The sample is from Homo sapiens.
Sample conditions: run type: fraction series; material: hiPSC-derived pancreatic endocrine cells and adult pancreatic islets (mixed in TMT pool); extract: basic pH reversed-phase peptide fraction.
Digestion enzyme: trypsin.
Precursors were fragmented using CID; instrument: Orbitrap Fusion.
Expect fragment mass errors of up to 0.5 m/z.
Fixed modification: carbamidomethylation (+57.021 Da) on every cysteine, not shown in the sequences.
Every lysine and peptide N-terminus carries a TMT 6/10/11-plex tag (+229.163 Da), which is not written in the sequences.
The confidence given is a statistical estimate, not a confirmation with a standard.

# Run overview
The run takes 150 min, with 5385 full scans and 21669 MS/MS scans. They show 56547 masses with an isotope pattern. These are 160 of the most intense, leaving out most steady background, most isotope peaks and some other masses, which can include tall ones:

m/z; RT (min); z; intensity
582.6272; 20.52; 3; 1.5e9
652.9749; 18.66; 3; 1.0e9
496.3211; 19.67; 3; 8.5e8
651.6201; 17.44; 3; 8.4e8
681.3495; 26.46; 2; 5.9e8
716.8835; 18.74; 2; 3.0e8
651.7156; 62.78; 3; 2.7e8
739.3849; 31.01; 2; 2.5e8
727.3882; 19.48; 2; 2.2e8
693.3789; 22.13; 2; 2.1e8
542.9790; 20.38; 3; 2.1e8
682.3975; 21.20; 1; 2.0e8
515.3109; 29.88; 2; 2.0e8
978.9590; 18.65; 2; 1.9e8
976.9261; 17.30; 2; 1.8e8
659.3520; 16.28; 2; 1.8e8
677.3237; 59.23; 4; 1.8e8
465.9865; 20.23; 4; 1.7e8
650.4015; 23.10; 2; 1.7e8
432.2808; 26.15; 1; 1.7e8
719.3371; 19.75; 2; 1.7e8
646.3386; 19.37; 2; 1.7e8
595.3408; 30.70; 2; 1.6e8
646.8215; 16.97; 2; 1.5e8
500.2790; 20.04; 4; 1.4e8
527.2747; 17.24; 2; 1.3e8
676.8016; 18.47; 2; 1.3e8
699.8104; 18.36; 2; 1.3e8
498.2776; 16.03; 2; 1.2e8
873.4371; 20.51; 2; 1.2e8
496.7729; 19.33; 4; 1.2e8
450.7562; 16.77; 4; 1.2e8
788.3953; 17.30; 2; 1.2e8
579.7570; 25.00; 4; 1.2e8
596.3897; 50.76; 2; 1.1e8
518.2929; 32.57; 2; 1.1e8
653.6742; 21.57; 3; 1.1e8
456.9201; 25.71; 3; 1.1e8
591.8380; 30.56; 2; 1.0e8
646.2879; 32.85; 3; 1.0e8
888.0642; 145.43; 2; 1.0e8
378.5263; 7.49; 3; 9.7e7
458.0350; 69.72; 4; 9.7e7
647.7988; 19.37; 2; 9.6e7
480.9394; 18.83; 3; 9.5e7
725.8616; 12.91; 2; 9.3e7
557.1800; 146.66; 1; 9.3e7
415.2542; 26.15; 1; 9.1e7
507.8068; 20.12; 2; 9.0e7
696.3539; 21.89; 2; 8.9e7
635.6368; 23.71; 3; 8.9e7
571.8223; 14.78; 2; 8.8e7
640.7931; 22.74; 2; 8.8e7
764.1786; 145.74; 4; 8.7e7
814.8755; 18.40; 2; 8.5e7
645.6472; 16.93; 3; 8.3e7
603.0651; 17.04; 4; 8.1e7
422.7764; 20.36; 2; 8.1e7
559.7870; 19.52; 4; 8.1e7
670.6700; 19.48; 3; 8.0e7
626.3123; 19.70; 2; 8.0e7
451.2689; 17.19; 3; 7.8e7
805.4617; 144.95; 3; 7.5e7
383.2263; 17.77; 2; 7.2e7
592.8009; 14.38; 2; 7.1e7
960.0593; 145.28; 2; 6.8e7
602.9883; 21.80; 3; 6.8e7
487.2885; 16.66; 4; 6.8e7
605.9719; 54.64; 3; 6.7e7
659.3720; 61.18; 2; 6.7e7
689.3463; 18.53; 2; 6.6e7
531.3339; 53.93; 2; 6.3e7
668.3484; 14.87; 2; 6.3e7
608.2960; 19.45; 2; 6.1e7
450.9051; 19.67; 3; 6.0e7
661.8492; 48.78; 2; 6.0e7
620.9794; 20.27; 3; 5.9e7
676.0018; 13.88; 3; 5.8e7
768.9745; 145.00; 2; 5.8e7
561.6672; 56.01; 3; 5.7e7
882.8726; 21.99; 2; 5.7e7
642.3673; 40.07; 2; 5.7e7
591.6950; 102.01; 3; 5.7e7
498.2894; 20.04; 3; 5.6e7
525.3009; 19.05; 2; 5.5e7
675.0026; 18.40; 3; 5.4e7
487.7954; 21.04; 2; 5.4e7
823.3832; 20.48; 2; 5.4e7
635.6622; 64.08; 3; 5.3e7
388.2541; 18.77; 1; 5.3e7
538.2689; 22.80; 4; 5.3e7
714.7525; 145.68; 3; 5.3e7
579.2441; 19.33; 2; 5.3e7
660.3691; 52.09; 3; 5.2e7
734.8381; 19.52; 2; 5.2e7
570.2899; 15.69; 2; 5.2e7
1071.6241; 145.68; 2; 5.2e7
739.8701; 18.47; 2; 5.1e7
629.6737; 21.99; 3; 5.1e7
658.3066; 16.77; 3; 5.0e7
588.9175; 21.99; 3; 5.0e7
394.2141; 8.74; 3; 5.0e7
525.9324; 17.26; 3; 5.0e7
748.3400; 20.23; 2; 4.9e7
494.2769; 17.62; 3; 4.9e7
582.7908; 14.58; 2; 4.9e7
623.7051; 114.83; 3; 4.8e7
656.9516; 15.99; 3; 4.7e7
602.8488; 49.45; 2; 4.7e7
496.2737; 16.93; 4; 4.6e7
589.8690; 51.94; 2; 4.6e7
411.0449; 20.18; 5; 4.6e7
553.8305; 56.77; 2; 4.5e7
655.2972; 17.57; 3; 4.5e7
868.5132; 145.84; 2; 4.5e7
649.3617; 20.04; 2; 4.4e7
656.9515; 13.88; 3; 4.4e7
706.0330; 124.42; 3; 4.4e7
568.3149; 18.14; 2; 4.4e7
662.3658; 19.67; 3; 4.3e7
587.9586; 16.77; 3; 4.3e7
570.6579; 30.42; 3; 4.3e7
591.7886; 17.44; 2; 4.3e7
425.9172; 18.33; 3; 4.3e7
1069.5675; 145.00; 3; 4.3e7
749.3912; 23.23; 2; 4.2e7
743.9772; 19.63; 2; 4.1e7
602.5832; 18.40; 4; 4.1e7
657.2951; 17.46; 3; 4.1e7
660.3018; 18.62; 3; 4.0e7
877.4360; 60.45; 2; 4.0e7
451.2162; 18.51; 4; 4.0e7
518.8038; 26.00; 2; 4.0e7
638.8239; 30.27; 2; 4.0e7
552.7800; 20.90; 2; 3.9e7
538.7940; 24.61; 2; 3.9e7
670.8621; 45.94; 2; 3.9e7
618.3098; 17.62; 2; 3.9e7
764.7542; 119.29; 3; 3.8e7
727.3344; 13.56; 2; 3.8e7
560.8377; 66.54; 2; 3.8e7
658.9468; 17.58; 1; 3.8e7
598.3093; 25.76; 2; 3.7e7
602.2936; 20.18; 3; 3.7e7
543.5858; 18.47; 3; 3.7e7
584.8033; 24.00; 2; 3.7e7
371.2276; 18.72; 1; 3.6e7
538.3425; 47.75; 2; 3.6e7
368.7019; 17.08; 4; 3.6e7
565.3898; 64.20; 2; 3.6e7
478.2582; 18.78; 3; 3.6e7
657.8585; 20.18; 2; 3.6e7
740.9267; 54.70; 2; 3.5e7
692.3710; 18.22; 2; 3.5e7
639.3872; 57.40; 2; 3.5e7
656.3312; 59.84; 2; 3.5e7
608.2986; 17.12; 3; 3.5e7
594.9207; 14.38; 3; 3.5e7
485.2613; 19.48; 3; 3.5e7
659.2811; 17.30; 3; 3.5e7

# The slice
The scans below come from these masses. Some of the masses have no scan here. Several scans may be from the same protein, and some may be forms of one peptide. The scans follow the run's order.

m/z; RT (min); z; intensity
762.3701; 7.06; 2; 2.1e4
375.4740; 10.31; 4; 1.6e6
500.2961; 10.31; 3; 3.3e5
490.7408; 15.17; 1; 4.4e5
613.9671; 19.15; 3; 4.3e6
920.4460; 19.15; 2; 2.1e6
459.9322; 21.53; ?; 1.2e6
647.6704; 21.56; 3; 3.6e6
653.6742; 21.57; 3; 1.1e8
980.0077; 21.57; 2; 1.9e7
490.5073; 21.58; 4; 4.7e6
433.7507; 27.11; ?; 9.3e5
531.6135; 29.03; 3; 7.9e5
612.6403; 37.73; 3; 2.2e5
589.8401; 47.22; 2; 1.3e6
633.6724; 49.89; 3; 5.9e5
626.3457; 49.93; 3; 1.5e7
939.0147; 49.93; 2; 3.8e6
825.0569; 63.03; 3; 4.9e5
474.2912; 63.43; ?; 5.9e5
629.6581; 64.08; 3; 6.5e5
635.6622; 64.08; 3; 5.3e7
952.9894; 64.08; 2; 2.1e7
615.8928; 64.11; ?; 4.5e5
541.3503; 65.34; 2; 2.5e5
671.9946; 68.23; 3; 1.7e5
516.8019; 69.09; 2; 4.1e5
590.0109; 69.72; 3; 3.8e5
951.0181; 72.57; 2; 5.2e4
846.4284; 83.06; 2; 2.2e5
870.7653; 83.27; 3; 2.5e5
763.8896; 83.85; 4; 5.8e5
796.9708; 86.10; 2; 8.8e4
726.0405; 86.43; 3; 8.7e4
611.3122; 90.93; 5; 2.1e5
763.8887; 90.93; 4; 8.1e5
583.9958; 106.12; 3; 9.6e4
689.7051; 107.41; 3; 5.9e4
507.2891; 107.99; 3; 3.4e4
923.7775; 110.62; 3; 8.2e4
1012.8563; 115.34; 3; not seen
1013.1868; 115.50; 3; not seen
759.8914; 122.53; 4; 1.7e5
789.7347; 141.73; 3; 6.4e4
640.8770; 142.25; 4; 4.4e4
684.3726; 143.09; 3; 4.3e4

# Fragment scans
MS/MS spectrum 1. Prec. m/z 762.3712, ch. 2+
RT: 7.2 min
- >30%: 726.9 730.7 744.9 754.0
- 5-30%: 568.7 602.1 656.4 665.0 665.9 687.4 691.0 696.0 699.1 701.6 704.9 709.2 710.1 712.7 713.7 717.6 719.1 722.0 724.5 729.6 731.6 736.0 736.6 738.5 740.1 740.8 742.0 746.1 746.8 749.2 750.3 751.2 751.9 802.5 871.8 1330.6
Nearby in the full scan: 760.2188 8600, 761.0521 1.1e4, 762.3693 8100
Fragment ions: no ion series assigned
Candidate: unassigned

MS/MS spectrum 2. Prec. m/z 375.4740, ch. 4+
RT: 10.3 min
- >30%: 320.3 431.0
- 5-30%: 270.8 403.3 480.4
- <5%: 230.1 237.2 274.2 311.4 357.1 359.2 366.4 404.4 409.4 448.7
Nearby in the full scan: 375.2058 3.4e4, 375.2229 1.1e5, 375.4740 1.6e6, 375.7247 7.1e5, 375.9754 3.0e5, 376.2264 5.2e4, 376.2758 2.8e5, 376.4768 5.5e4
Fragment ions: b4^2+ 431.0 | y5^2+ 320.3 | y4^2+ 270.8 | b5^2+ 480.4 | y3 403.3 | b6^3+ 366.4 | y2 274.2 | y3 M+1 404.4
Candidate: KASDVHEVR
Reliability: probable, 85%
Also possible: none of these (unlikely, 15%)
From: Pyruvate kinase PKM (PKM, P14618)

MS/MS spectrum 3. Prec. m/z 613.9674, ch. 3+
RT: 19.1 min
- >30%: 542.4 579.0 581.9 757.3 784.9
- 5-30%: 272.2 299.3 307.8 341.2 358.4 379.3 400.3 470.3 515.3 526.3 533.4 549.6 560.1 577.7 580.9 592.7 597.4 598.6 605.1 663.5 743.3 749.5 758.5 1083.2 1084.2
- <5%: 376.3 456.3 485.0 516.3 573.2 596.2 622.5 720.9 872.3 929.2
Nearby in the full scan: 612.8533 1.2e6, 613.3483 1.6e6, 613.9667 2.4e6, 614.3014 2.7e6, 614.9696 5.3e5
Fragment ions: y11^2+ 542.4 | b5 757.3 | b14^2+ 784.9 | b11^2+ 663.5 | y5 515.3 | b4 597.4 | y4 400.3 | y2 272.2 | b13^2+ 749.5 | b1 358.4 | b5^2+ 379.3 | b5 M+1 758.5 | y7 743.3 | b9^2+ 549.6 | y6^2+ 307.8 | b3 526.3 | y11-18^2+ 533.4 | b12^2+ 720.9 | y12^2+ 622.5 | y6-18 596.2 | y5 M+1 516.3 | y8 872.3
Candidate: QPAACPGGEEVDGAPR
Reliability: confident, 99%
From: General transcription factor 3C polypeptide 2 (GTF3C2, Q8WUA4)

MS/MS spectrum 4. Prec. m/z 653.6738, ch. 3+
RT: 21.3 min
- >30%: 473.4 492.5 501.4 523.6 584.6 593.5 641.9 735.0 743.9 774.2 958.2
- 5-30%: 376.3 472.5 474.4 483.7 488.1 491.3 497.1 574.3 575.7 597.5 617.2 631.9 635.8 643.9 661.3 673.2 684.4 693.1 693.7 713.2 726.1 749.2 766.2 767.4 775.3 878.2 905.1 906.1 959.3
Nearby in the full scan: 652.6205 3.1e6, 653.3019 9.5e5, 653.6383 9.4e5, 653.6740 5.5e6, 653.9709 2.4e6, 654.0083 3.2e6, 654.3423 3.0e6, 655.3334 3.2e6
Fragment ions: y2 473.4 | b13-18^2+ 735.0 | b6 774.2 | y9^2+ 593.5 | b13^2+ 743.9 | y7^2+ 501.4 | y3 574.3 | b12^2+ 693.7 | y1 376.3 | y2 M+1 474.4 | b5 673.2 | b6 M+1 775.3 | b12-18^2+ 684.4 | y10^2+ 643.9
Candidate: AEDGATPSPSNETPK
Reliability: probable, 90%
From: Myristoylated alanine-rich C-kinase substrate (MARCKS, P29966)

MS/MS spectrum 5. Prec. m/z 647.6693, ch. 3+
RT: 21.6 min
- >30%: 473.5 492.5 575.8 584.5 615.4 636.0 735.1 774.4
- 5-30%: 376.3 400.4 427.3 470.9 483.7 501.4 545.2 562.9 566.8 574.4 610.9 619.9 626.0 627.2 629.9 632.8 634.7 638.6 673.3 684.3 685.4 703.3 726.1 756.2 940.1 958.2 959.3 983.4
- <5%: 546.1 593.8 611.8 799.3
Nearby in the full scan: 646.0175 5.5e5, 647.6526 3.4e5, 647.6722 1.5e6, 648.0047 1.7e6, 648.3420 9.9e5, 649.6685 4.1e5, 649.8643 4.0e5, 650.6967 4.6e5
Relative to scan 4, this peptide measures about 18.01 Da lighter. The peaks in common include that scan's b5, b6, y1, y2 and y3. Shifted by that mass, divided by the ion's charge: scan 4's b12^2+ to 684.3, b13^2+ to 735.1, y7^2+ to 492.5, y9^2+ to 584.5, y10^2+ to 634.7.
Fragment ions: y9^2+ 584.5 | b6 774.4 | y7^2+ 492.5 | y2 473.5 | b13^2+ 735.1 | b8 958.2 | y4-18 685.4 | b12^2+ 684.3 | y13^2+ or b6-18 756.2 | b5 673.3 | y3 574.4 | y10-18^2+ 626.0 | b8 M+1 959.3 | b11^2+ 619.9 | b3 545.2 | b8-18^2+ 470.9 | y7 983.4 | y1 376.3 | b10^2+ 562.9 | b7-18^2+ 427.3 | y4 703.3 | b11-18^2+ 610.9 | y10^2+ 634.7
Candidate: AEDGATPSPS(-18.01)NETPK
Reliability: possible, 55%
Also possible: AEDGATPS(-18.01)PSNETPK (unlikely, 25%); AEDGATPSPSNE(-18.01)TPK (unlikely, 5%); none of these (unlikely, 15%)
Same sequence; the site is what is uncertain.
From: Myristoylated alanine-rich C-kinase substrate (MARCKS, P29966)

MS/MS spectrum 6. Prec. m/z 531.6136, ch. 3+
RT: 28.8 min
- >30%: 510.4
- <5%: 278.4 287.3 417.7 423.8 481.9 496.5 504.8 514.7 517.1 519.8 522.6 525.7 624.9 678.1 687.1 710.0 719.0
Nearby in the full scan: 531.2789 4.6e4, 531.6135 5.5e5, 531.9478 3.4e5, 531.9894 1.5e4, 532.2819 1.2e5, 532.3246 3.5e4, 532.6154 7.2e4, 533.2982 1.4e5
Fragment ions: b7^2+ 510.4 | y4^2+ 287.3 | b10^2+ 710.0 | prec-18^3+ 525.7
Candidate: DLTQM(+15.99)ADELRR
Reliability: probable, 90%
From: N-alpha-acetyltransferase 10 (NAA10, P41227)

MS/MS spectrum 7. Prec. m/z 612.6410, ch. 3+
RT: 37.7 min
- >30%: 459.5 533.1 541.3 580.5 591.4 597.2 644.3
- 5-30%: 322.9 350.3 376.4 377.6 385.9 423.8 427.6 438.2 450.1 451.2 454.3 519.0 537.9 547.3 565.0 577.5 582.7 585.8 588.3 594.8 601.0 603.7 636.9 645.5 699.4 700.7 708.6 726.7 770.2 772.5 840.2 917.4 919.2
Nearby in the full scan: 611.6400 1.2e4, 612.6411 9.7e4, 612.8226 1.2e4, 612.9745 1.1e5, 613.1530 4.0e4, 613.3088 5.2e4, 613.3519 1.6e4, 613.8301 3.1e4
Fragment ions: y6 644.3 | b8^2+ 597.2 | b6^2+ 459.5 | b7^2+ 533.1 | b5^2+ 385.9 | b8-17^2+ or b8-18^2+ 588.3 | y7 772.5 | b2 438.2 | b4^2+ 350.3 | y5 547.3 | b4 699.4 | b5 770.2 | b6 917.4 | y6^2+ 322.9
Candidate: AHFNAM(+15.99)FQPSSPTR
Reliability: confident, 99%
From: General transcription factor 3C polypeptide 2 (GTF3C2, Q8WUA4)

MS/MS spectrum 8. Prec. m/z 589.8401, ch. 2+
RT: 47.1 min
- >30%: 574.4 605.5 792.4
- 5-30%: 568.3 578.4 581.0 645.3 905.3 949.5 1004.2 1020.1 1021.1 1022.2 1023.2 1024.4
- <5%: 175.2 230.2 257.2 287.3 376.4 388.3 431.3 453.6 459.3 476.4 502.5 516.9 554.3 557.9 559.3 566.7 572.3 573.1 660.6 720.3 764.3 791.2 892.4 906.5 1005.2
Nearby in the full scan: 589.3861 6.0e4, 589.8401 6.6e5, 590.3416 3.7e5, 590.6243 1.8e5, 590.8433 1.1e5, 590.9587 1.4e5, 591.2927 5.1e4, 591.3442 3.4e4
Fragment ions: y5 605.5 | b4 574.4 | b6 792.4 | b7 905.3 | prec-18^2+ 581.0 | b8 1004.2 | b5 645.3 | b8 M+1 1005.2 | y1 175.2 | y2-17 257.2 | b7 M+1 906.5 | a3 431.3 | y8 892.4 | b2 388.3 | b3 459.3 | y6 720.3 | b1 287.3 | a6 764.3
Candidate: GTADAFIVR
Reliability: confident, 99%
From: Cation-independent mannose-6-phosphate receptor (IGF2R, P11717)

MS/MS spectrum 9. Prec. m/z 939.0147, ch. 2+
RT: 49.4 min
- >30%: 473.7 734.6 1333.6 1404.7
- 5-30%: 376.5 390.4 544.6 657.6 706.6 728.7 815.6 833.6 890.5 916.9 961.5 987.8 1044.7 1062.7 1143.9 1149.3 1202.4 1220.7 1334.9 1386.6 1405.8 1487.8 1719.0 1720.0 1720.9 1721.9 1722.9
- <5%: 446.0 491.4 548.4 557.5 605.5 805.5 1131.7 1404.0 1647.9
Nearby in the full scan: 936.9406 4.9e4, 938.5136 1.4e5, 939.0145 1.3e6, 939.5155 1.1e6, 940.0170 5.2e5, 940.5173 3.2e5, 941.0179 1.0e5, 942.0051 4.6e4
Fragment ions: y2 473.7 | b13 1404.7 | b12 1333.6 | b5 734.6 | b6 833.6 | y9 1044.7 | y3 544.6 | b11 1220.7 | b13 M+1 1405.8 | b8 961.5 | b7 890.5 | y10 1143.9 | b9 1062.7 | y7 916.9 | y1 376.5 | y6 or b6-18 815.6 | b13-18 or y13 1386.6 | y4 657.6 | y14 1487.8 | y5 728.7 | a5 706.6 | b1 390.4 | y8 987.8 | b4 605.5 | b10-18 1131.7 | a6 805.5 | b2 491.4 | b3 548.4
Candidate: CTGGEVGATSALAPK
Reliability: confident, 99%
From: Large ribosomal subunit protein uL11 (RPL12, P30050)

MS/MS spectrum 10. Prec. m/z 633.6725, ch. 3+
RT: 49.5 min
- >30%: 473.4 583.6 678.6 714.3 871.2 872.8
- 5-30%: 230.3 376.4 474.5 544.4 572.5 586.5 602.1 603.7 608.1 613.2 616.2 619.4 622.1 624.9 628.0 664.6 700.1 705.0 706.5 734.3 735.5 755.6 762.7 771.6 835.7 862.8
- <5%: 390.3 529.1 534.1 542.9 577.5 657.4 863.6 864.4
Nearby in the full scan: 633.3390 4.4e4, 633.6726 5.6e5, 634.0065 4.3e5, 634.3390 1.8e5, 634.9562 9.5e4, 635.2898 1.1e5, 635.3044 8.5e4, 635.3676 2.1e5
Fragment ions: no ion series assigned
Candidate: no reliable match

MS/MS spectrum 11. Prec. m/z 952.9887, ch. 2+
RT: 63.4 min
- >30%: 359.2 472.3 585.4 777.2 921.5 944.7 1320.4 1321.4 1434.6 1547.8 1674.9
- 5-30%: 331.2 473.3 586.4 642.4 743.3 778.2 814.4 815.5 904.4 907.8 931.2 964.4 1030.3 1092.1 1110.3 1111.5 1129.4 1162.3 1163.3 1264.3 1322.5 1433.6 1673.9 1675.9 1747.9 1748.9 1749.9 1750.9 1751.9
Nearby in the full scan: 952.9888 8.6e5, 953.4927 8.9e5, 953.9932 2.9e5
Fragment ions: b2 472.3 | y13 1320.4 | b1 359.2 | b3 585.4 | y7 777.2 | b9-17 1111.5 | b5 743.3 | y14 1433.6 | b14 1673.9 | b4 642.4 | b3 M+1 586.4 | y11 1162.3 | b2 M+1 473.3 | b6 814.4 | a1 331.2
Candidate: EILGTAQSVGCNVDGR
Reliability: confident, 99%
From: Large ribosomal subunit protein uL11 (RPL12, P30050)

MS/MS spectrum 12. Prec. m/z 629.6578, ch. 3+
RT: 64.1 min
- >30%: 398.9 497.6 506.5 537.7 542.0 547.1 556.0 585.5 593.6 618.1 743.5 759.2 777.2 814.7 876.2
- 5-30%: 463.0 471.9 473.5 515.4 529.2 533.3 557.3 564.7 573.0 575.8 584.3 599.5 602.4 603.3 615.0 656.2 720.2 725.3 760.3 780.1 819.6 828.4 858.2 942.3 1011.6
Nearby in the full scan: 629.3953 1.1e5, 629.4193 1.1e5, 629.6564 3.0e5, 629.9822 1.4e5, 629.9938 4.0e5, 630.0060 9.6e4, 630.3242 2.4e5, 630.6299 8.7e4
Relative to scan 11, this peptide measures about 18.01 Da lighter. The peaks in common include scan 11's b3, b5 and y7.
Fragment ions: b9^2+ 556.0 | b8^2+ 506.5 | y7 777.2 | b9-18^2+ 547.1 | b5 743.5 | y8 876.2 | y10^2+ 537.7 | b3 585.5 | y9^2+ 473.5 | a3 557.3 | b10^2+ 584.3 | y6 720.2 | b14-18^2+ 819.6 | b14^2+ 828.4 | b8 1011.6 | b5-18 725.3 | y11^2+ 573.0
Candidate: EILGTAQS(-18.01)VGCNVDGR
Reliability: likely, 65%
Also possible: EILGT(-18.01)AQSVGCNVDGR (unlikely, 10%); EILGTAQSVGCNVD(-18.01)GR (unlikely, 5%); none of these (unlikely, 20%)
Same sequence; the site is what is uncertain.
From: Large ribosomal subunit protein uL11 (RPL12, P30050)

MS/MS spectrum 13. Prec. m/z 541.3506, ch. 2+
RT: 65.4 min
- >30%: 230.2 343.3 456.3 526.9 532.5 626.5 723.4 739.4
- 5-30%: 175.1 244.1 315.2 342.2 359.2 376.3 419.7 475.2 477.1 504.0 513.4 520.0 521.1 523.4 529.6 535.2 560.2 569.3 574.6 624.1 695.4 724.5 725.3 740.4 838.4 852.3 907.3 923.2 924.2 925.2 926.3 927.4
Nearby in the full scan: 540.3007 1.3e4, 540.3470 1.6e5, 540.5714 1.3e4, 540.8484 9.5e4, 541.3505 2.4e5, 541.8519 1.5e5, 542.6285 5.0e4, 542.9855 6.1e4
Fragment ions: prec-18^2+ 532.5 | b5 723.4 | y7 739.4 | y6 626.5 | b1 343.3 | b2 456.3 | b3 513.4 | y3-17 342.2 | b5 M+1 724.5 | a1 315.2 | y5 569.3 | y3 359.2 | y7 M+1 740.4 | y1 175.1 | y2-18 244.1
Candidate: ILGPIPSR
Reliability: likely, 75%
Also possible: none of these (unlikely, 25%)
From: Dual specificity protein kinase CLK2 (CLK2, P49760), if the peptide is right

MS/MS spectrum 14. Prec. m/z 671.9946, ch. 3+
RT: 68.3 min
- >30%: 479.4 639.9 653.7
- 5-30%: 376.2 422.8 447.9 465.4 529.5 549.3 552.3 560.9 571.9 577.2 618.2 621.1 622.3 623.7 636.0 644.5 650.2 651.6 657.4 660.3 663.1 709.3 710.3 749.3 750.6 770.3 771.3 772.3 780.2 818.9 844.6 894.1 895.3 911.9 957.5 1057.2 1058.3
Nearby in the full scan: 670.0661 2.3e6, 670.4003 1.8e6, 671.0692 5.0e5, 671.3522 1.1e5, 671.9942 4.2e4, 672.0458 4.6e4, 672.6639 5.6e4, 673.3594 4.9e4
Fragment ions: b10^2+ 653.7 | b7^2+ 479.4 | b6 844.6 | y5 709.3 | b8^2+ 560.9 | b7 957.5 | y8^2+ 529.5 | y7 894.1 | b6^2+ 422.8 | y5 M+1 710.3 | y6 780.2 | b9^2+ 618.2 | y4 549.3 | y7 M+1 895.3 | b10-18^2+ 644.5 | y7^2+ 447.9
Candidate: SLDGQNIYNACCTLR
Reliability: probable, 90%
From: Polypyrimidine tract-binding protein 1 (PTBP1, P26599)

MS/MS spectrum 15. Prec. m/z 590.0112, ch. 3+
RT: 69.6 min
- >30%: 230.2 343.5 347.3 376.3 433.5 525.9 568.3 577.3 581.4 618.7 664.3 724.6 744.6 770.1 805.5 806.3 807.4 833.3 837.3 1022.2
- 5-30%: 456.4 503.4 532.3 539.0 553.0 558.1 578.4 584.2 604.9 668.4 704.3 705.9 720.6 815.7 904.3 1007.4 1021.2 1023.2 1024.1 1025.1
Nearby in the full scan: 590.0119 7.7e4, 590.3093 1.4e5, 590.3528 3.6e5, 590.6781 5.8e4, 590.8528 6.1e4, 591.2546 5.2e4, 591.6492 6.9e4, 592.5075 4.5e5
Fragment ions: y4 664.3 | y3 577.3 | y1 376.3 | y10^2+ 720.6 | prec-18^3+ 584.2 | b6^2+ 503.4 | b7^2+ 553.0 | y7 1007.4
Candidate: VFREPFVSNSK
Reliability: confident, 99%
From: Son of sevenless homolog 1 (SOS1, Q07889)

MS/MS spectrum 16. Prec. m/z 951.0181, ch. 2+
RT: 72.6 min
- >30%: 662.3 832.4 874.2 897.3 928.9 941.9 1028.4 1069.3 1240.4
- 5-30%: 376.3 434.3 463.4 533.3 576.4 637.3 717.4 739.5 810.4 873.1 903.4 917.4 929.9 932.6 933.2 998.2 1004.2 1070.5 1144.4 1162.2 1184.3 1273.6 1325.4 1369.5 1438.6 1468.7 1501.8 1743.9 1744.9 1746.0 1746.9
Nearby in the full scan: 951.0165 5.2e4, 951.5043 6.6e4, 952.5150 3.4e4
Fragment ions: b6 832.4 | y8 1069.3 | y6 897.3 | prec-18^2+ 941.9 | y2 463.4 | b7 903.4 | b11 1325.4 | y4 739.5 | b12 1438.6 | y9 1184.3 | b5 717.4 | y7 998.2 | y8 M+1 1070.5 | y3 576.4 | y12 1501.8 | b10-18 1144.4 | y5 810.4 | y1 376.3 | b8 1004.2
Candidate: GLSTEDATSAYISK
Reliability: confident, 99%
From: Acyl-CoA-binding domain-containing protein 7 (ACBD7, Q8N6N7)

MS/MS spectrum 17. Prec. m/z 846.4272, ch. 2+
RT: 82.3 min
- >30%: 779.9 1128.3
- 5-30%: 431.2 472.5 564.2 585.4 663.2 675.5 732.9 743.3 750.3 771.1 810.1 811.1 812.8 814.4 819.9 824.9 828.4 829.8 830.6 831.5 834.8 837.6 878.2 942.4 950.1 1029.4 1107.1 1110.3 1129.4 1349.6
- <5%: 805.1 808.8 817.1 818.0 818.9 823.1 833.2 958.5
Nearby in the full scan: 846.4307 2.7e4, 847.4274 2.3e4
Relative to scan 11, the neutral mass is about 213.12 Da lighter. Recurring here: that scan's b3, b5 and b6. Shifted by that mass: scan 11's y7 to 564.2 (y5 here).
Fragment ions: b9 1128.3 | b6 814.4 | y5 564.2 | b7 942.4 | y7 750.3 | b9 M+1 1129.4 | prec-18^2+ 837.6 | b3 585.4 | b8 1029.4 | b5 743.3 | y6 663.2 | y8 878.2
Candidate: EILGTAQSVGCNVD
Reliability: confident, 99%
From: Large ribosomal subunit protein uL11 (RPL12, P30050)

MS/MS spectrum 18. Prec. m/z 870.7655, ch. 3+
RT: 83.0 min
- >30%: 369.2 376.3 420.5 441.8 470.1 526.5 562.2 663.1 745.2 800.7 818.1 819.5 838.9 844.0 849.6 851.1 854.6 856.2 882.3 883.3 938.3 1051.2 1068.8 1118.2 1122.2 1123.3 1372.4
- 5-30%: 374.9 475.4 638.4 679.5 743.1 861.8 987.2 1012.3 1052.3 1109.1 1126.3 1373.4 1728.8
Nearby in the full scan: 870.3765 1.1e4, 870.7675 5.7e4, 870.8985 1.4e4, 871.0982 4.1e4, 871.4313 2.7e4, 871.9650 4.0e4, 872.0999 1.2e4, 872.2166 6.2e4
Fragment ions: b12^2+ 800.7 | y5 882.3 | b6^2+ 470.1 | b17^2+ 1118.2 | b7^2+ 526.5 | y1 376.3 | b10^2+ 663.1 | y5^2+ 441.8 | b5^2+ 420.5 | y5 M+1 883.3 | y10^2+ 745.2 | b8 1122.2 | b16^2+ 1068.8 | b7 1051.2 | b8 M+1 1123.3 | b6 938.3 | y3 638.4 | y7 1126.3 | y2 475.4 | b7 M+1 1052.3 | b4 679.5 | b11^2+ 743.1 | b15^2+ 987.2 | b17-18^2+ 1109.1 | b13 1728.8
Candidate: QAHLCVLASN(+0.98)CDEPM(+15.99)YVK
Reliability: possible, 55%
Also possible: Q(+0.98)AHLCVLASNCDEPM(+15.99)YVK (unlikely, 15%); QAHLCVLASN(+0.98)CDEP(+15.99)MYVK (unlikely, 5%); none of these (unlikely, 25%)
Same sequence; the site is what is uncertain.
From: Small ribosomal subunit protein eS12 (RPS12, P25398), if the peptide is right

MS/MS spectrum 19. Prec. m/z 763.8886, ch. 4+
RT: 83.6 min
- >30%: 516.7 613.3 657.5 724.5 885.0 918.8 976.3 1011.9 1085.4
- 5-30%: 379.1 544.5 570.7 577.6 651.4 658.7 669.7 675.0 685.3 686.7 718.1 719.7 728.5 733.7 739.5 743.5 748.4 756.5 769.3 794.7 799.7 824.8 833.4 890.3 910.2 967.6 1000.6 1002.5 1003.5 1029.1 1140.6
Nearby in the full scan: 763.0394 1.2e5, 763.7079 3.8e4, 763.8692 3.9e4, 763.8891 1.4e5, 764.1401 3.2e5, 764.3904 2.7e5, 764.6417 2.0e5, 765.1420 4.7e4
Fragment ions: y16^2+ 976.3 | b4 657.5 | y17^2+ 1011.9 | y15^2+ 918.8 | y18^2+ 1085.4 | y10^2+ 669.7 | y11^2+ 733.7 | y13^2+ 833.4 | b13^2+ 794.7 | b5 756.5 | y14^2+ 890.3 | y12^2+ 769.3 | b3 544.5 | y20^3+ 799.7 | b5-17 739.5 | y8^2+ 577.6 | y17^3+ 675.0 | y4 685.3 | y16^3+ 651.4
Candidate: ENALVQM(+15.99)ADGNQAQLAMSHLN(+0.98)GHK
Reliability: probable, 95%
From: Polypyrimidine tract-binding protein 1 (PTBP1, P26599)

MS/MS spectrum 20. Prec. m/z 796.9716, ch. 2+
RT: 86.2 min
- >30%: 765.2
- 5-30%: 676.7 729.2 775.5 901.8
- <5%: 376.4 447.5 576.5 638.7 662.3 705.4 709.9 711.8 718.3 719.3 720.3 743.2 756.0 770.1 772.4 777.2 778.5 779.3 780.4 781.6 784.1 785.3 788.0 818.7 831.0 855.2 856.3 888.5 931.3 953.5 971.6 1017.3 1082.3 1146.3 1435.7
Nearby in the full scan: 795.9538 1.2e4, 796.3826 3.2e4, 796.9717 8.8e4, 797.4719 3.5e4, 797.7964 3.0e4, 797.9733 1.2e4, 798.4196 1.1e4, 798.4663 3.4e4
Fragment ions: b5 775.5 | prec-18^2+ 788.0 | y2 447.5 | y3 576.5 | y4 705.4 | y5 818.7 | y1 376.4 | b6 888.5
Candidate: AM(+15.99)TILLEEAK
Reliability: confident, 99%
From: Double-stranded RNA-specific adenosine deaminase (ADAR, P55265)

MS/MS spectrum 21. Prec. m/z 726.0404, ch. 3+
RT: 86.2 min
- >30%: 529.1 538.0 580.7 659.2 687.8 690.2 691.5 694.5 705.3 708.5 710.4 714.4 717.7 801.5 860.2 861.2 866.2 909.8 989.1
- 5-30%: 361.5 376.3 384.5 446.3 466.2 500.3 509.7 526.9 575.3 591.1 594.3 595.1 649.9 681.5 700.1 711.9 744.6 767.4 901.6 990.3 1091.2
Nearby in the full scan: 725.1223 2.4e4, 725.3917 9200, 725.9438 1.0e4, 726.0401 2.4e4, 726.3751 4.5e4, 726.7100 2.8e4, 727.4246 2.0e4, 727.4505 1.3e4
Fragment ions: b10^2+ 659.2 | y13^2+ 705.3 | b11^2+ 687.8 | y8 860.2 | y6 690.2 | y11^2+ 580.7 | b14^2+ 866.2 | y9 989.1 | b15^2+ 909.8 | b13^2+ 801.5 | y8 M+1 861.2 | b5^2+ 384.5 | b9^2+ 594.3 | y5 575.3 | b10-18^2+ 649.9 | b5 767.4
Candidate: ISHSLYSGIEGLDESPSR
Reliability: confident, 99%
From: Partitioning defective 3 homolog (PARD3, Q8TEW0)

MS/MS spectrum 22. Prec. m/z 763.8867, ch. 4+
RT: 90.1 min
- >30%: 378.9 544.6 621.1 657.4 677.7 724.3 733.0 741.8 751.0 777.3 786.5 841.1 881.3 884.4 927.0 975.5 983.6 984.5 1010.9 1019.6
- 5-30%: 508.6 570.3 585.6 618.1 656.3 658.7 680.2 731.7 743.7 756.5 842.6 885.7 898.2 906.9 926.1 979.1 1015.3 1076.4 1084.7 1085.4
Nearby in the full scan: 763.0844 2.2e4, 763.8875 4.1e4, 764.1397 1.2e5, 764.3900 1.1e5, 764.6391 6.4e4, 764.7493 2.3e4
The same precursor as scan 19, but 6 min later. A modification may sit on another residue here, which would move the fragments between the two sites. Recurring here: scan 19's b4, b5 and y18^2+.
Fragment ions: b4 657.4 | y12^2+ or b13-18^2+ 777.3 | y17^2+ 1019.6 | b12-18^2+ or y11^2+ 741.8 | b6 884.4 | b13^2+ 786.5 | b12^2+ 751.0 | y13^2+ 841.1 | b7^2+ 508.6 | y14^2+ or b15-18^2+ 898.2 | b5 756.5 | y18^2+ 1085.4 | y3 570.3 | y8^2+ 585.6 | y17^3+ 680.2 | y15^3+ 618.1 | b15^2+ 906.9
Candidate: ENALVQMADGNQAQLAM(+15.99)SHLN(+0.98)GHK
Reliability: probable, 90%
From: Polypyrimidine tract-binding protein 1 (PTBP1, P26599)

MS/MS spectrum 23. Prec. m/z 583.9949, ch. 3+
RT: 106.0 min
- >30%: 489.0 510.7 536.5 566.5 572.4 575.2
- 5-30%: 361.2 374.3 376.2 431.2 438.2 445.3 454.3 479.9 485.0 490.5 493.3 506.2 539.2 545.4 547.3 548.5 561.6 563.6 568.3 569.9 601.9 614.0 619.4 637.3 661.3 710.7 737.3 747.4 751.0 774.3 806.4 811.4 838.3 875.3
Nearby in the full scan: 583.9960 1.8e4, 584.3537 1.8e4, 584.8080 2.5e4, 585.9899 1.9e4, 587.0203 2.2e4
Fragment ions: b7-18^2+ 536.5 | y10^2+ 566.5 | b6^2+ 489.0 | y6 661.3 | b7^2+ 545.4 | b6-18^2+ 479.9 | y7 774.3 | b11-18^2+ 751.0 | y8 or b5 875.3 | b3 619.4 | y5 547.3 | b4 747.4 | b2 506.2
Candidate: LYLQQTLNDTVGR
Reliability: confident, 99%
From: Hypoxia-inducible factor 1-alpha inhibitor (HIF1AN, Q9NWT6)

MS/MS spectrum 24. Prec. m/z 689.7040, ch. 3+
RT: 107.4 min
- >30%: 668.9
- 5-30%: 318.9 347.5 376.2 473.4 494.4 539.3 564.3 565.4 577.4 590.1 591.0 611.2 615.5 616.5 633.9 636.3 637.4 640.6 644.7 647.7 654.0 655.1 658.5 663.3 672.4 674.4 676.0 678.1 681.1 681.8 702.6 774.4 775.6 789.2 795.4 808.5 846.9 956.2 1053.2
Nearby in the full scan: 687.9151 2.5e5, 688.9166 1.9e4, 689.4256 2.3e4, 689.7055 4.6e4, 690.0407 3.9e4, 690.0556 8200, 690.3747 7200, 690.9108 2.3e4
Fragment ions: b8^2+ 647.7 | y5 774.4 | y1 376.2 | y3 564.3
Candidate: FFEM(+15.99)IENHPLSTK
Reliability: probable, 90%
From: Ubiquitin conjugation factor E4 B (UBE4B, O95155)

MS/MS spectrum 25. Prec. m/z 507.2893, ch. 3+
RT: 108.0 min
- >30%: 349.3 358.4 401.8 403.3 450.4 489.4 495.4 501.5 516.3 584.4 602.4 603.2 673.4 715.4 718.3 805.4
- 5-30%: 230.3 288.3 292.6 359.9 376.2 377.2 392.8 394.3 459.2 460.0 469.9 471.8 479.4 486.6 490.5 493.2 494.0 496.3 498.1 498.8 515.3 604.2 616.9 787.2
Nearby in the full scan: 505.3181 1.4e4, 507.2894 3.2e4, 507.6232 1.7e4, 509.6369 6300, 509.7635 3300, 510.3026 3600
Fragment ions: prec-18^3+ 501.5 | b6^2+ 401.8 | y7 805.4 | y6 718.3 | b4 602.4 | b7-18^2+ 450.4 | b5 715.4 | y4 516.3 | y7^2+ 403.3 | b11^2+ 673.4 | b7^2+ 459.2 | b10^2+ 616.9 | y7-18^2+ 394.3 | b6-18^2+ 392.8 | y6^2+ 359.9 | y2 288.3 | b3 515.3
Candidate: ATISLSDSDLLR
Reliability: confident, 99%
From: ATP-dependent RNA helicase DHX30 (DHX30, Q7L2E3)

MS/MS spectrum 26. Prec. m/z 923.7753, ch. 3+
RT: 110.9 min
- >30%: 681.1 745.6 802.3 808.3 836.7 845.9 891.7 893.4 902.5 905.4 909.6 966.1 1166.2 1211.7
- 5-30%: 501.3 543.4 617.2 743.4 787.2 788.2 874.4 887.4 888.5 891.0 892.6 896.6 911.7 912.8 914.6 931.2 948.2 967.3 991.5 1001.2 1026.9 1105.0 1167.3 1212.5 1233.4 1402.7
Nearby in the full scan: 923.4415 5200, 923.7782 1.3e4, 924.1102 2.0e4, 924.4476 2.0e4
Fragment ions: b12^2+ 802.3 | b11^2+ 745.6 | b14^2+ 902.5 | b10^2+ 681.1 | y7 966.1 | b13^2+ 845.9 | b8^2+ or y4-17 543.4 | y14^2+ 911.7 | b9^2+ 617.2 | y7 M+1 967.3 | b3 501.3
Candidate: GVDCLSSHFQ(+0.98)ELSIYQDQEQR
Reliability: possible, 55%
Also possible: GVDCLSSHFQELSIYQDQEQR with an M+1 precursor (unlikely, 25%); GVDCLSSHFQELSIYQDQEQ(+0.98)R (unlikely, 5%); none of these (unlikely, 15%)
From: Double-stranded RNA-specific adenosine deaminase (ADAR, P55265)

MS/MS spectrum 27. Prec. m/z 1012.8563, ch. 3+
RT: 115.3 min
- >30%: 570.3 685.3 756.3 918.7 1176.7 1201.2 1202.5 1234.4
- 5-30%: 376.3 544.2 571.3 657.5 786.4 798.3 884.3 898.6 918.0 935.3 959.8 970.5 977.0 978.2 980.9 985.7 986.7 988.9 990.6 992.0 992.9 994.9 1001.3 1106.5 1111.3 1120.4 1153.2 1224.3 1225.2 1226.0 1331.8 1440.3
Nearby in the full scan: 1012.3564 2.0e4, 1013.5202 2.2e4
Against scan 22, the neutral mass is about 15.97 Da lighter. Recurring here: that scan's b4, b5, b6, b13^2+ and y3.
Fragment ions: b21^2+ 1234.4 | y3 570.3 | b9 1201.2 | y4 685.3 | b20^2+ 1176.7 | y15^2+ 918.7 | b5 756.3 | b6 884.3 | y5 798.3 | b4 657.5 | y3 M+1 571.3 | y1 376.3 | y9 1224.3 | y6 935.3 | y8 1153.2 | b13^2+ 786.4 | y9 M+1 1225.2 | b19^2+ 1120.4 | b3 544.2
Candidate: ENALVQMADGNQAQLAMSHLN(+0.98)GHK
Reliability: confident, 98%
From: Polypyrimidine tract-binding protein 1 (PTBP1, P26599)

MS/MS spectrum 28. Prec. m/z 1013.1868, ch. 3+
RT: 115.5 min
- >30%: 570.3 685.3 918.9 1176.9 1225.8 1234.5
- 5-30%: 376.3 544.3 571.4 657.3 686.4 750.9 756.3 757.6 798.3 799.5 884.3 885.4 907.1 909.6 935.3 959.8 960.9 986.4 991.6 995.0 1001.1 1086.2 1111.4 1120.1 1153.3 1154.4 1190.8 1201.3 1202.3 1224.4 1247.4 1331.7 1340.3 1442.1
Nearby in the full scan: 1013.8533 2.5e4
Fragment ions: b21^2+ 1234.5 | y3 570.3 | b20^2+ 1176.9 | y15^2+ 918.9 | y4 685.3 | b5 756.3 | b6 884.3 | b9 1201.3 | b9 M+1 1202.3 | b19-17^2+ or b19-18^2+ 1111.4 | y5 798.3 | b4 657.3 | b15^2+ 907.1 | y6 935.3 | b19^2+ 1120.1 | y9 1224.4 | y1 376.3 | y3 M+1 571.4 | b12^2+ 750.9 | y8 1153.3 | y20^2+ 1190.8 | y5 M+1 799.5 | b8 1086.2 | y4 M+1 686.4 | b6 M+1 885.4 | y8 M+1 1154.4 | b3 544.3 | y21^2+ 1247.4
Candidate: ENALVQMADGNQAQLAMSHLN(+0.98)GHK with an M+1 precursor
Reliability: likely, 75%
Also possible: none of these (unlikely, 25%)
From: Polypyrimidine tract-binding protein 1 (PTBP1, P26599), if the peptide is right

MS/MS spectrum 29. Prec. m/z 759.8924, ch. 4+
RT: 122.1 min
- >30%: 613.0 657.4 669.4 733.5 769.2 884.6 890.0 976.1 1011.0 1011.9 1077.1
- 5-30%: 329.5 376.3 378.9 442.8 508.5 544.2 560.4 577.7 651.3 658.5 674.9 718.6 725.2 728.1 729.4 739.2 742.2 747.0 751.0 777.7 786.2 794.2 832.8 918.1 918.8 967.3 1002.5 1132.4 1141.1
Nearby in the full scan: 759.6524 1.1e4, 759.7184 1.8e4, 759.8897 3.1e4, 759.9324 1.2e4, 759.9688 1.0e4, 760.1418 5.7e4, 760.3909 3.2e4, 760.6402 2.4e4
Same neutral mass as scan 27, at another charge, but 7 min later. Shared peaks include that scan's b3, b4, b6, y1 and y15^2+.
Fragment ions: y16^2+ 976.1 | b4 657.4 | b6 884.6 | y17^2+ 1011.9 | y18^2+ 1077.1 | y12^2+ 769.2 | y11^2+ 733.5 | y10^2+ 669.4 | y15^3+ or y9^2+ 613.0 | y14^2+ 890.0 | y15^2+ 918.8 | b3 544.2 | y18^3+ 718.6 | y13^2+ 832.8 | b4 M+1 658.5 | b5^2+ 378.9 | b12^2+ 751.0 | b12-18^2+ 742.2 | y1 376.3 | y17^3+ 674.9 | y17-18^2+ 1002.5 | y20^3+ 794.2 | y16^3+ 651.3 | y19^2+ 1141.1
Candidate: ENALVQMADGNQAQLAMSHLN(+0.98)GHK
Reliability: likely, 80%
Also possible: none of these (unlikely, 20%)
From: Polypyrimidine tract-binding protein 1 (PTBP1, P26599), if the peptide is right

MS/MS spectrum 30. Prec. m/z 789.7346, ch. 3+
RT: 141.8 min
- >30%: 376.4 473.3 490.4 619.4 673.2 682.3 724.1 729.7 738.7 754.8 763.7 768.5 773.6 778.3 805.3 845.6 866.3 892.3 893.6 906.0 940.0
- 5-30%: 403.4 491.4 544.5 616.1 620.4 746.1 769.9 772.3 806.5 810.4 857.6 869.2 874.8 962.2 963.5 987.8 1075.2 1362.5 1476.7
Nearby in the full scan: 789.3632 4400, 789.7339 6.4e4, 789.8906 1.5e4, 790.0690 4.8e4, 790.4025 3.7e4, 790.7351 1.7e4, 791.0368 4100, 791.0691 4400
Fragment ions: b10-18^2+ 673.2 | y3 619.4 | b11^2+ 738.7 | y2 490.4 | y5 892.3 | b11-18^2+ 729.7 | y4 805.3 | y1 376.4 | b13^2+ 874.8 | y3 M+1 620.4 | y13^2+ 869.2 | y2 M+1 491.4 | y4 M+1 806.5 | b6 962.2 | y4^2+ 403.4 | b10 1362.5
Candidate: WNTDN(+0.98)TLGTEISWENK
Reliability: likely, 65%
Also possible: WN(+0.98)TDNTLGTEISWENK (unlikely, 30%)
Same sequence; the site is what is uncertain.
From: Isoform 2 of Non-selective voltage-gated ion channel VDAC3 (VDAC3, Q9Y277-2) (or a close relative)

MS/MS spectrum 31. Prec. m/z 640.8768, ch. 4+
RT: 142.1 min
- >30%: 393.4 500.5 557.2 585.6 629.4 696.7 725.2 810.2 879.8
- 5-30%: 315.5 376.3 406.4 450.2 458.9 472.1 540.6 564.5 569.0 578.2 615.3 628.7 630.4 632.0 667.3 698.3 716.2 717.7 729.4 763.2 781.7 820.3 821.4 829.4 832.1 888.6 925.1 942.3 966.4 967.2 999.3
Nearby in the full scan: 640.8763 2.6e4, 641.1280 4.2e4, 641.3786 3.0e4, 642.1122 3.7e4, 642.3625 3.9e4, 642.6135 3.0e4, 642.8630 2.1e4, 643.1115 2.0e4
Fragment ions: y11^2+ 725.2 | y7^2+ or b8^2+ 500.5 | y5^2+ 393.4 | y4 629.4 | y10^2+ 696.7 | y13^2+ 810.2 | b10^2+ 585.6 | b8 or y7 999.3 | y8^2+ 564.5 | b14^2+ 832.1 | y12^2+ or b13^2+ 781.7 | b5 716.2 | y4 M+1 630.4 | b6 829.4 | b12^2+ 717.7 | b15^2+ 888.6 | b16^2+ or y16^2+ 966.4 | b11^2+ 667.3 | b7 942.3 | b5-18 698.3 | y1 376.3 | y14^3+ 578.2
Candidate: VN(+0.98)NASLIGLGYTQTLRPGVK
Reliability: possible, 45%
Also possible: VNN(+0.98)ASLIGLGYTQTLRPGVK (possible, 45%)
Same sequence; the site is what is uncertain.
From: Isoform 2 of Non-selective voltage-gated ion channel VDAC3 (VDAC3, Q9Y277-2) (or a close relative)

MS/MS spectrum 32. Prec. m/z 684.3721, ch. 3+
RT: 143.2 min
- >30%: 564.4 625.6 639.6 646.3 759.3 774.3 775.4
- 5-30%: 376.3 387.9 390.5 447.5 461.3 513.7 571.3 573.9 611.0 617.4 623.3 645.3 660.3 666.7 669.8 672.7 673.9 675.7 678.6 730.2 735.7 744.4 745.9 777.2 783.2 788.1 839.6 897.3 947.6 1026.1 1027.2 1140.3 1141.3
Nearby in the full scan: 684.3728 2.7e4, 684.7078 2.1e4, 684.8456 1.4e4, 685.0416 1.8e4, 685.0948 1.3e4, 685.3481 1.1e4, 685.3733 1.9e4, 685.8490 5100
Against scan 24, the neutral mass is about 16.00 Da lighter. Shared peaks include that scan's y1, y3 and y5. Shifted by that mass, divided by the ion's charge: that scan's b8^2+ to 639.6.
Fragment ions: y5 774.3 | b8^2+ 639.6 | y5 M+1 775.4 | y3 564.4 | b10^2+ 744.4 | y5^2+ 387.9 | y1 376.3 | b6^2+ or y7^2+ 513.7 | y4-17 660.3 | b11^2+ 788.1 | b5 897.3
Candidate: FFEMIENHPLSTK
Reliability: probable, 95%
From: Ubiquitin conjugation factor E4 B (UBE4B, O95155)

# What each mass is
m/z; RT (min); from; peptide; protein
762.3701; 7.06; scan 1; unknown; -
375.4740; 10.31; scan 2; KASDVHEVR; PKM
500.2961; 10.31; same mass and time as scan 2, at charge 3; KASDVHEVR; PKM
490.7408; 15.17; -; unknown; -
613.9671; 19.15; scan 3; QPAACPGGEEVDGAPR; GTF3C2
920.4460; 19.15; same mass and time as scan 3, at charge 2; QPAACPGGEEVDGAPR; GTF3C2
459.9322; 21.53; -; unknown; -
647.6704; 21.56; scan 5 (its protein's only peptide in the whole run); AEDGATPSPS(-18.01)NETPK (site uncertain); MARCKS (rests on one peptide)
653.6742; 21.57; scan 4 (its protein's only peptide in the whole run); AEDGATPSPSNETPK; MARCKS (rests on one peptide)
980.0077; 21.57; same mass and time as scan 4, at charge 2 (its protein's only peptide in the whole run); AEDGATPSPSNETPK; MARCKS (rests on one peptide)
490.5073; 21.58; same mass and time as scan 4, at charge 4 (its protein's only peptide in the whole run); AEDGATPSPSNETPK; MARCKS (rests on one peptide)
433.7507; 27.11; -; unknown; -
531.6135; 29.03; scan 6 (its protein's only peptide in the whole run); DLTQM(+15.99)ADELRR; NAA10 (rests on one peptide)
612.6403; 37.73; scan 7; AHFNAM(+15.99)FQPSSPTR; GTF3C2
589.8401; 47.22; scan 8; GTADAFIVR; IGF2R
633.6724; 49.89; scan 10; unknown; -
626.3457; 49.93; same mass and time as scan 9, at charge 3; CTGGEVGATSALAPK; RPL12
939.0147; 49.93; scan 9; CTGGEVGATSALAPK; RPL12
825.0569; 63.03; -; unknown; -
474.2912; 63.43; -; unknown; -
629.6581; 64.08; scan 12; EILGTAQS(-18.01)VGCNVDGR (site uncertain); RPL12
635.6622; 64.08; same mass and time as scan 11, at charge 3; EILGTAQSVGCNVDGR; RPL12
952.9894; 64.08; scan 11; EILGTAQSVGCNVDGR; RPL12
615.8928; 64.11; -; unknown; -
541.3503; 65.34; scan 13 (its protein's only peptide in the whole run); ILGPIPSR (uncertain); CLK2, if the peptide is right (rests on one peptide)
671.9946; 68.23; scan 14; SLDGQNIYNACCTLR; PTBP1
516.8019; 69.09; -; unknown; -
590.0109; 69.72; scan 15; VFREPFVSNSK; SOS1
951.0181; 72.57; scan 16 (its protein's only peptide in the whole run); GLSTEDATSAYISK; ACBD7 (rests on one peptide)
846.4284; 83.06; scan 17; EILGTAQSVGCNVD; RPL12
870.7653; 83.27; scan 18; QAHLCVLASN(+0.98)CDEPM(+15.99)YVK (uncertain); RPS12, if the peptide is right
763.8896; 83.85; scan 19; ENALVQM(+15.99)ADGNQAQLAMSHLN(+0.98)GHK; PTBP1
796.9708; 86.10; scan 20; AM(+15.99)TILLEEAK; ADAR
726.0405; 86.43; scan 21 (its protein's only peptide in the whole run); ISHSLYSGIEGLDESPSR; PARD3 (rests on one peptide)
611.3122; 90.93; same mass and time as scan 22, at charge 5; ENALVQMADGNQAQLAM(+15.99)SHLN(+0.98)GHK; PTBP1
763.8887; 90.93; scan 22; ENALVQMADGNQAQLAM(+15.99)SHLN(+0.98)GHK; PTBP1
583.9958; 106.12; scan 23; LYLQQTLNDTVGR; HIF1AN
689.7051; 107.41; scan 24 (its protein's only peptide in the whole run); FFEM(+15.99)IENHPLSTK; UBE4B (rests on one peptide)
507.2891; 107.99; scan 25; ATISLSDSDLLR; DHX30
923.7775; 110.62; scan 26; GVDCLSSHFQ(+0.98)ELSIYQDQEQR (modification uncertain); ADAR
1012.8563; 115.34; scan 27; ENALVQMADGNQAQLAMSHLN(+0.98)GHK; PTBP1
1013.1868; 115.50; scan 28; ENALVQMADGNQAQLAMSHLN(+0.98)GHK with an M+1 precursor (uncertain); PTBP1, if the peptide is right
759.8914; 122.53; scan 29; ENALVQMADGNQAQLAMSHLN(+0.98)GHK (uncertain); PTBP1, if the peptide is right
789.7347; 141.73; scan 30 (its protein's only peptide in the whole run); WNTDN(+0.98)TLGTEISWENK (site uncertain); VDAC3 (or a close relative) (rests on one peptide)
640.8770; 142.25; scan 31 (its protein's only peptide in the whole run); VN(+0.98)NASLIGLGYTQTLRPGVK (site uncertain); VDAC3 (or a close relative) (rests on one peptide)
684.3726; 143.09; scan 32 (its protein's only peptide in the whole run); FFEMIENHPLSTK; UBE4B (rests on one peptide)

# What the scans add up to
- Scans 3 and 7: 2 peptides of General transcription factor 3C polypeptide 2 (GTF3C2, Q8WUA4). These scans cover residues 229-244 and 883-896 of its 911 residues.
- Scans 9, 11, 12 and 17: 3 peptides of Large ribosomal subunit protein uL11 (RPL12, P30050). These scans cover residues 17-31 and 131-146 of its 165 residues.
- Scans 14, 19, 22 and 27: 2 peptides of Polypyrimidine tract-binding protein 1 (PTBP1, P26599). These scans cover residues 240-254 and 401-424 of its 557 residues. Scans 28 and 29 may belong here too.
- Scans 20 and 26: 2 peptides of Double-stranded RNA-specific adenosine deaminase (ADAR, P55265). These scans cover residues 122-142 and 565-574 of its 1226 residues.
- Scans 30 and 31: 2 peptides of Isoform 2 of Non-selective voltage-gated ion channel VDAC3 (VDAC3, Q9Y277-2). These scans cover residues 76-91 and 238-257 of its 284 residues. Each could also come from a close relative.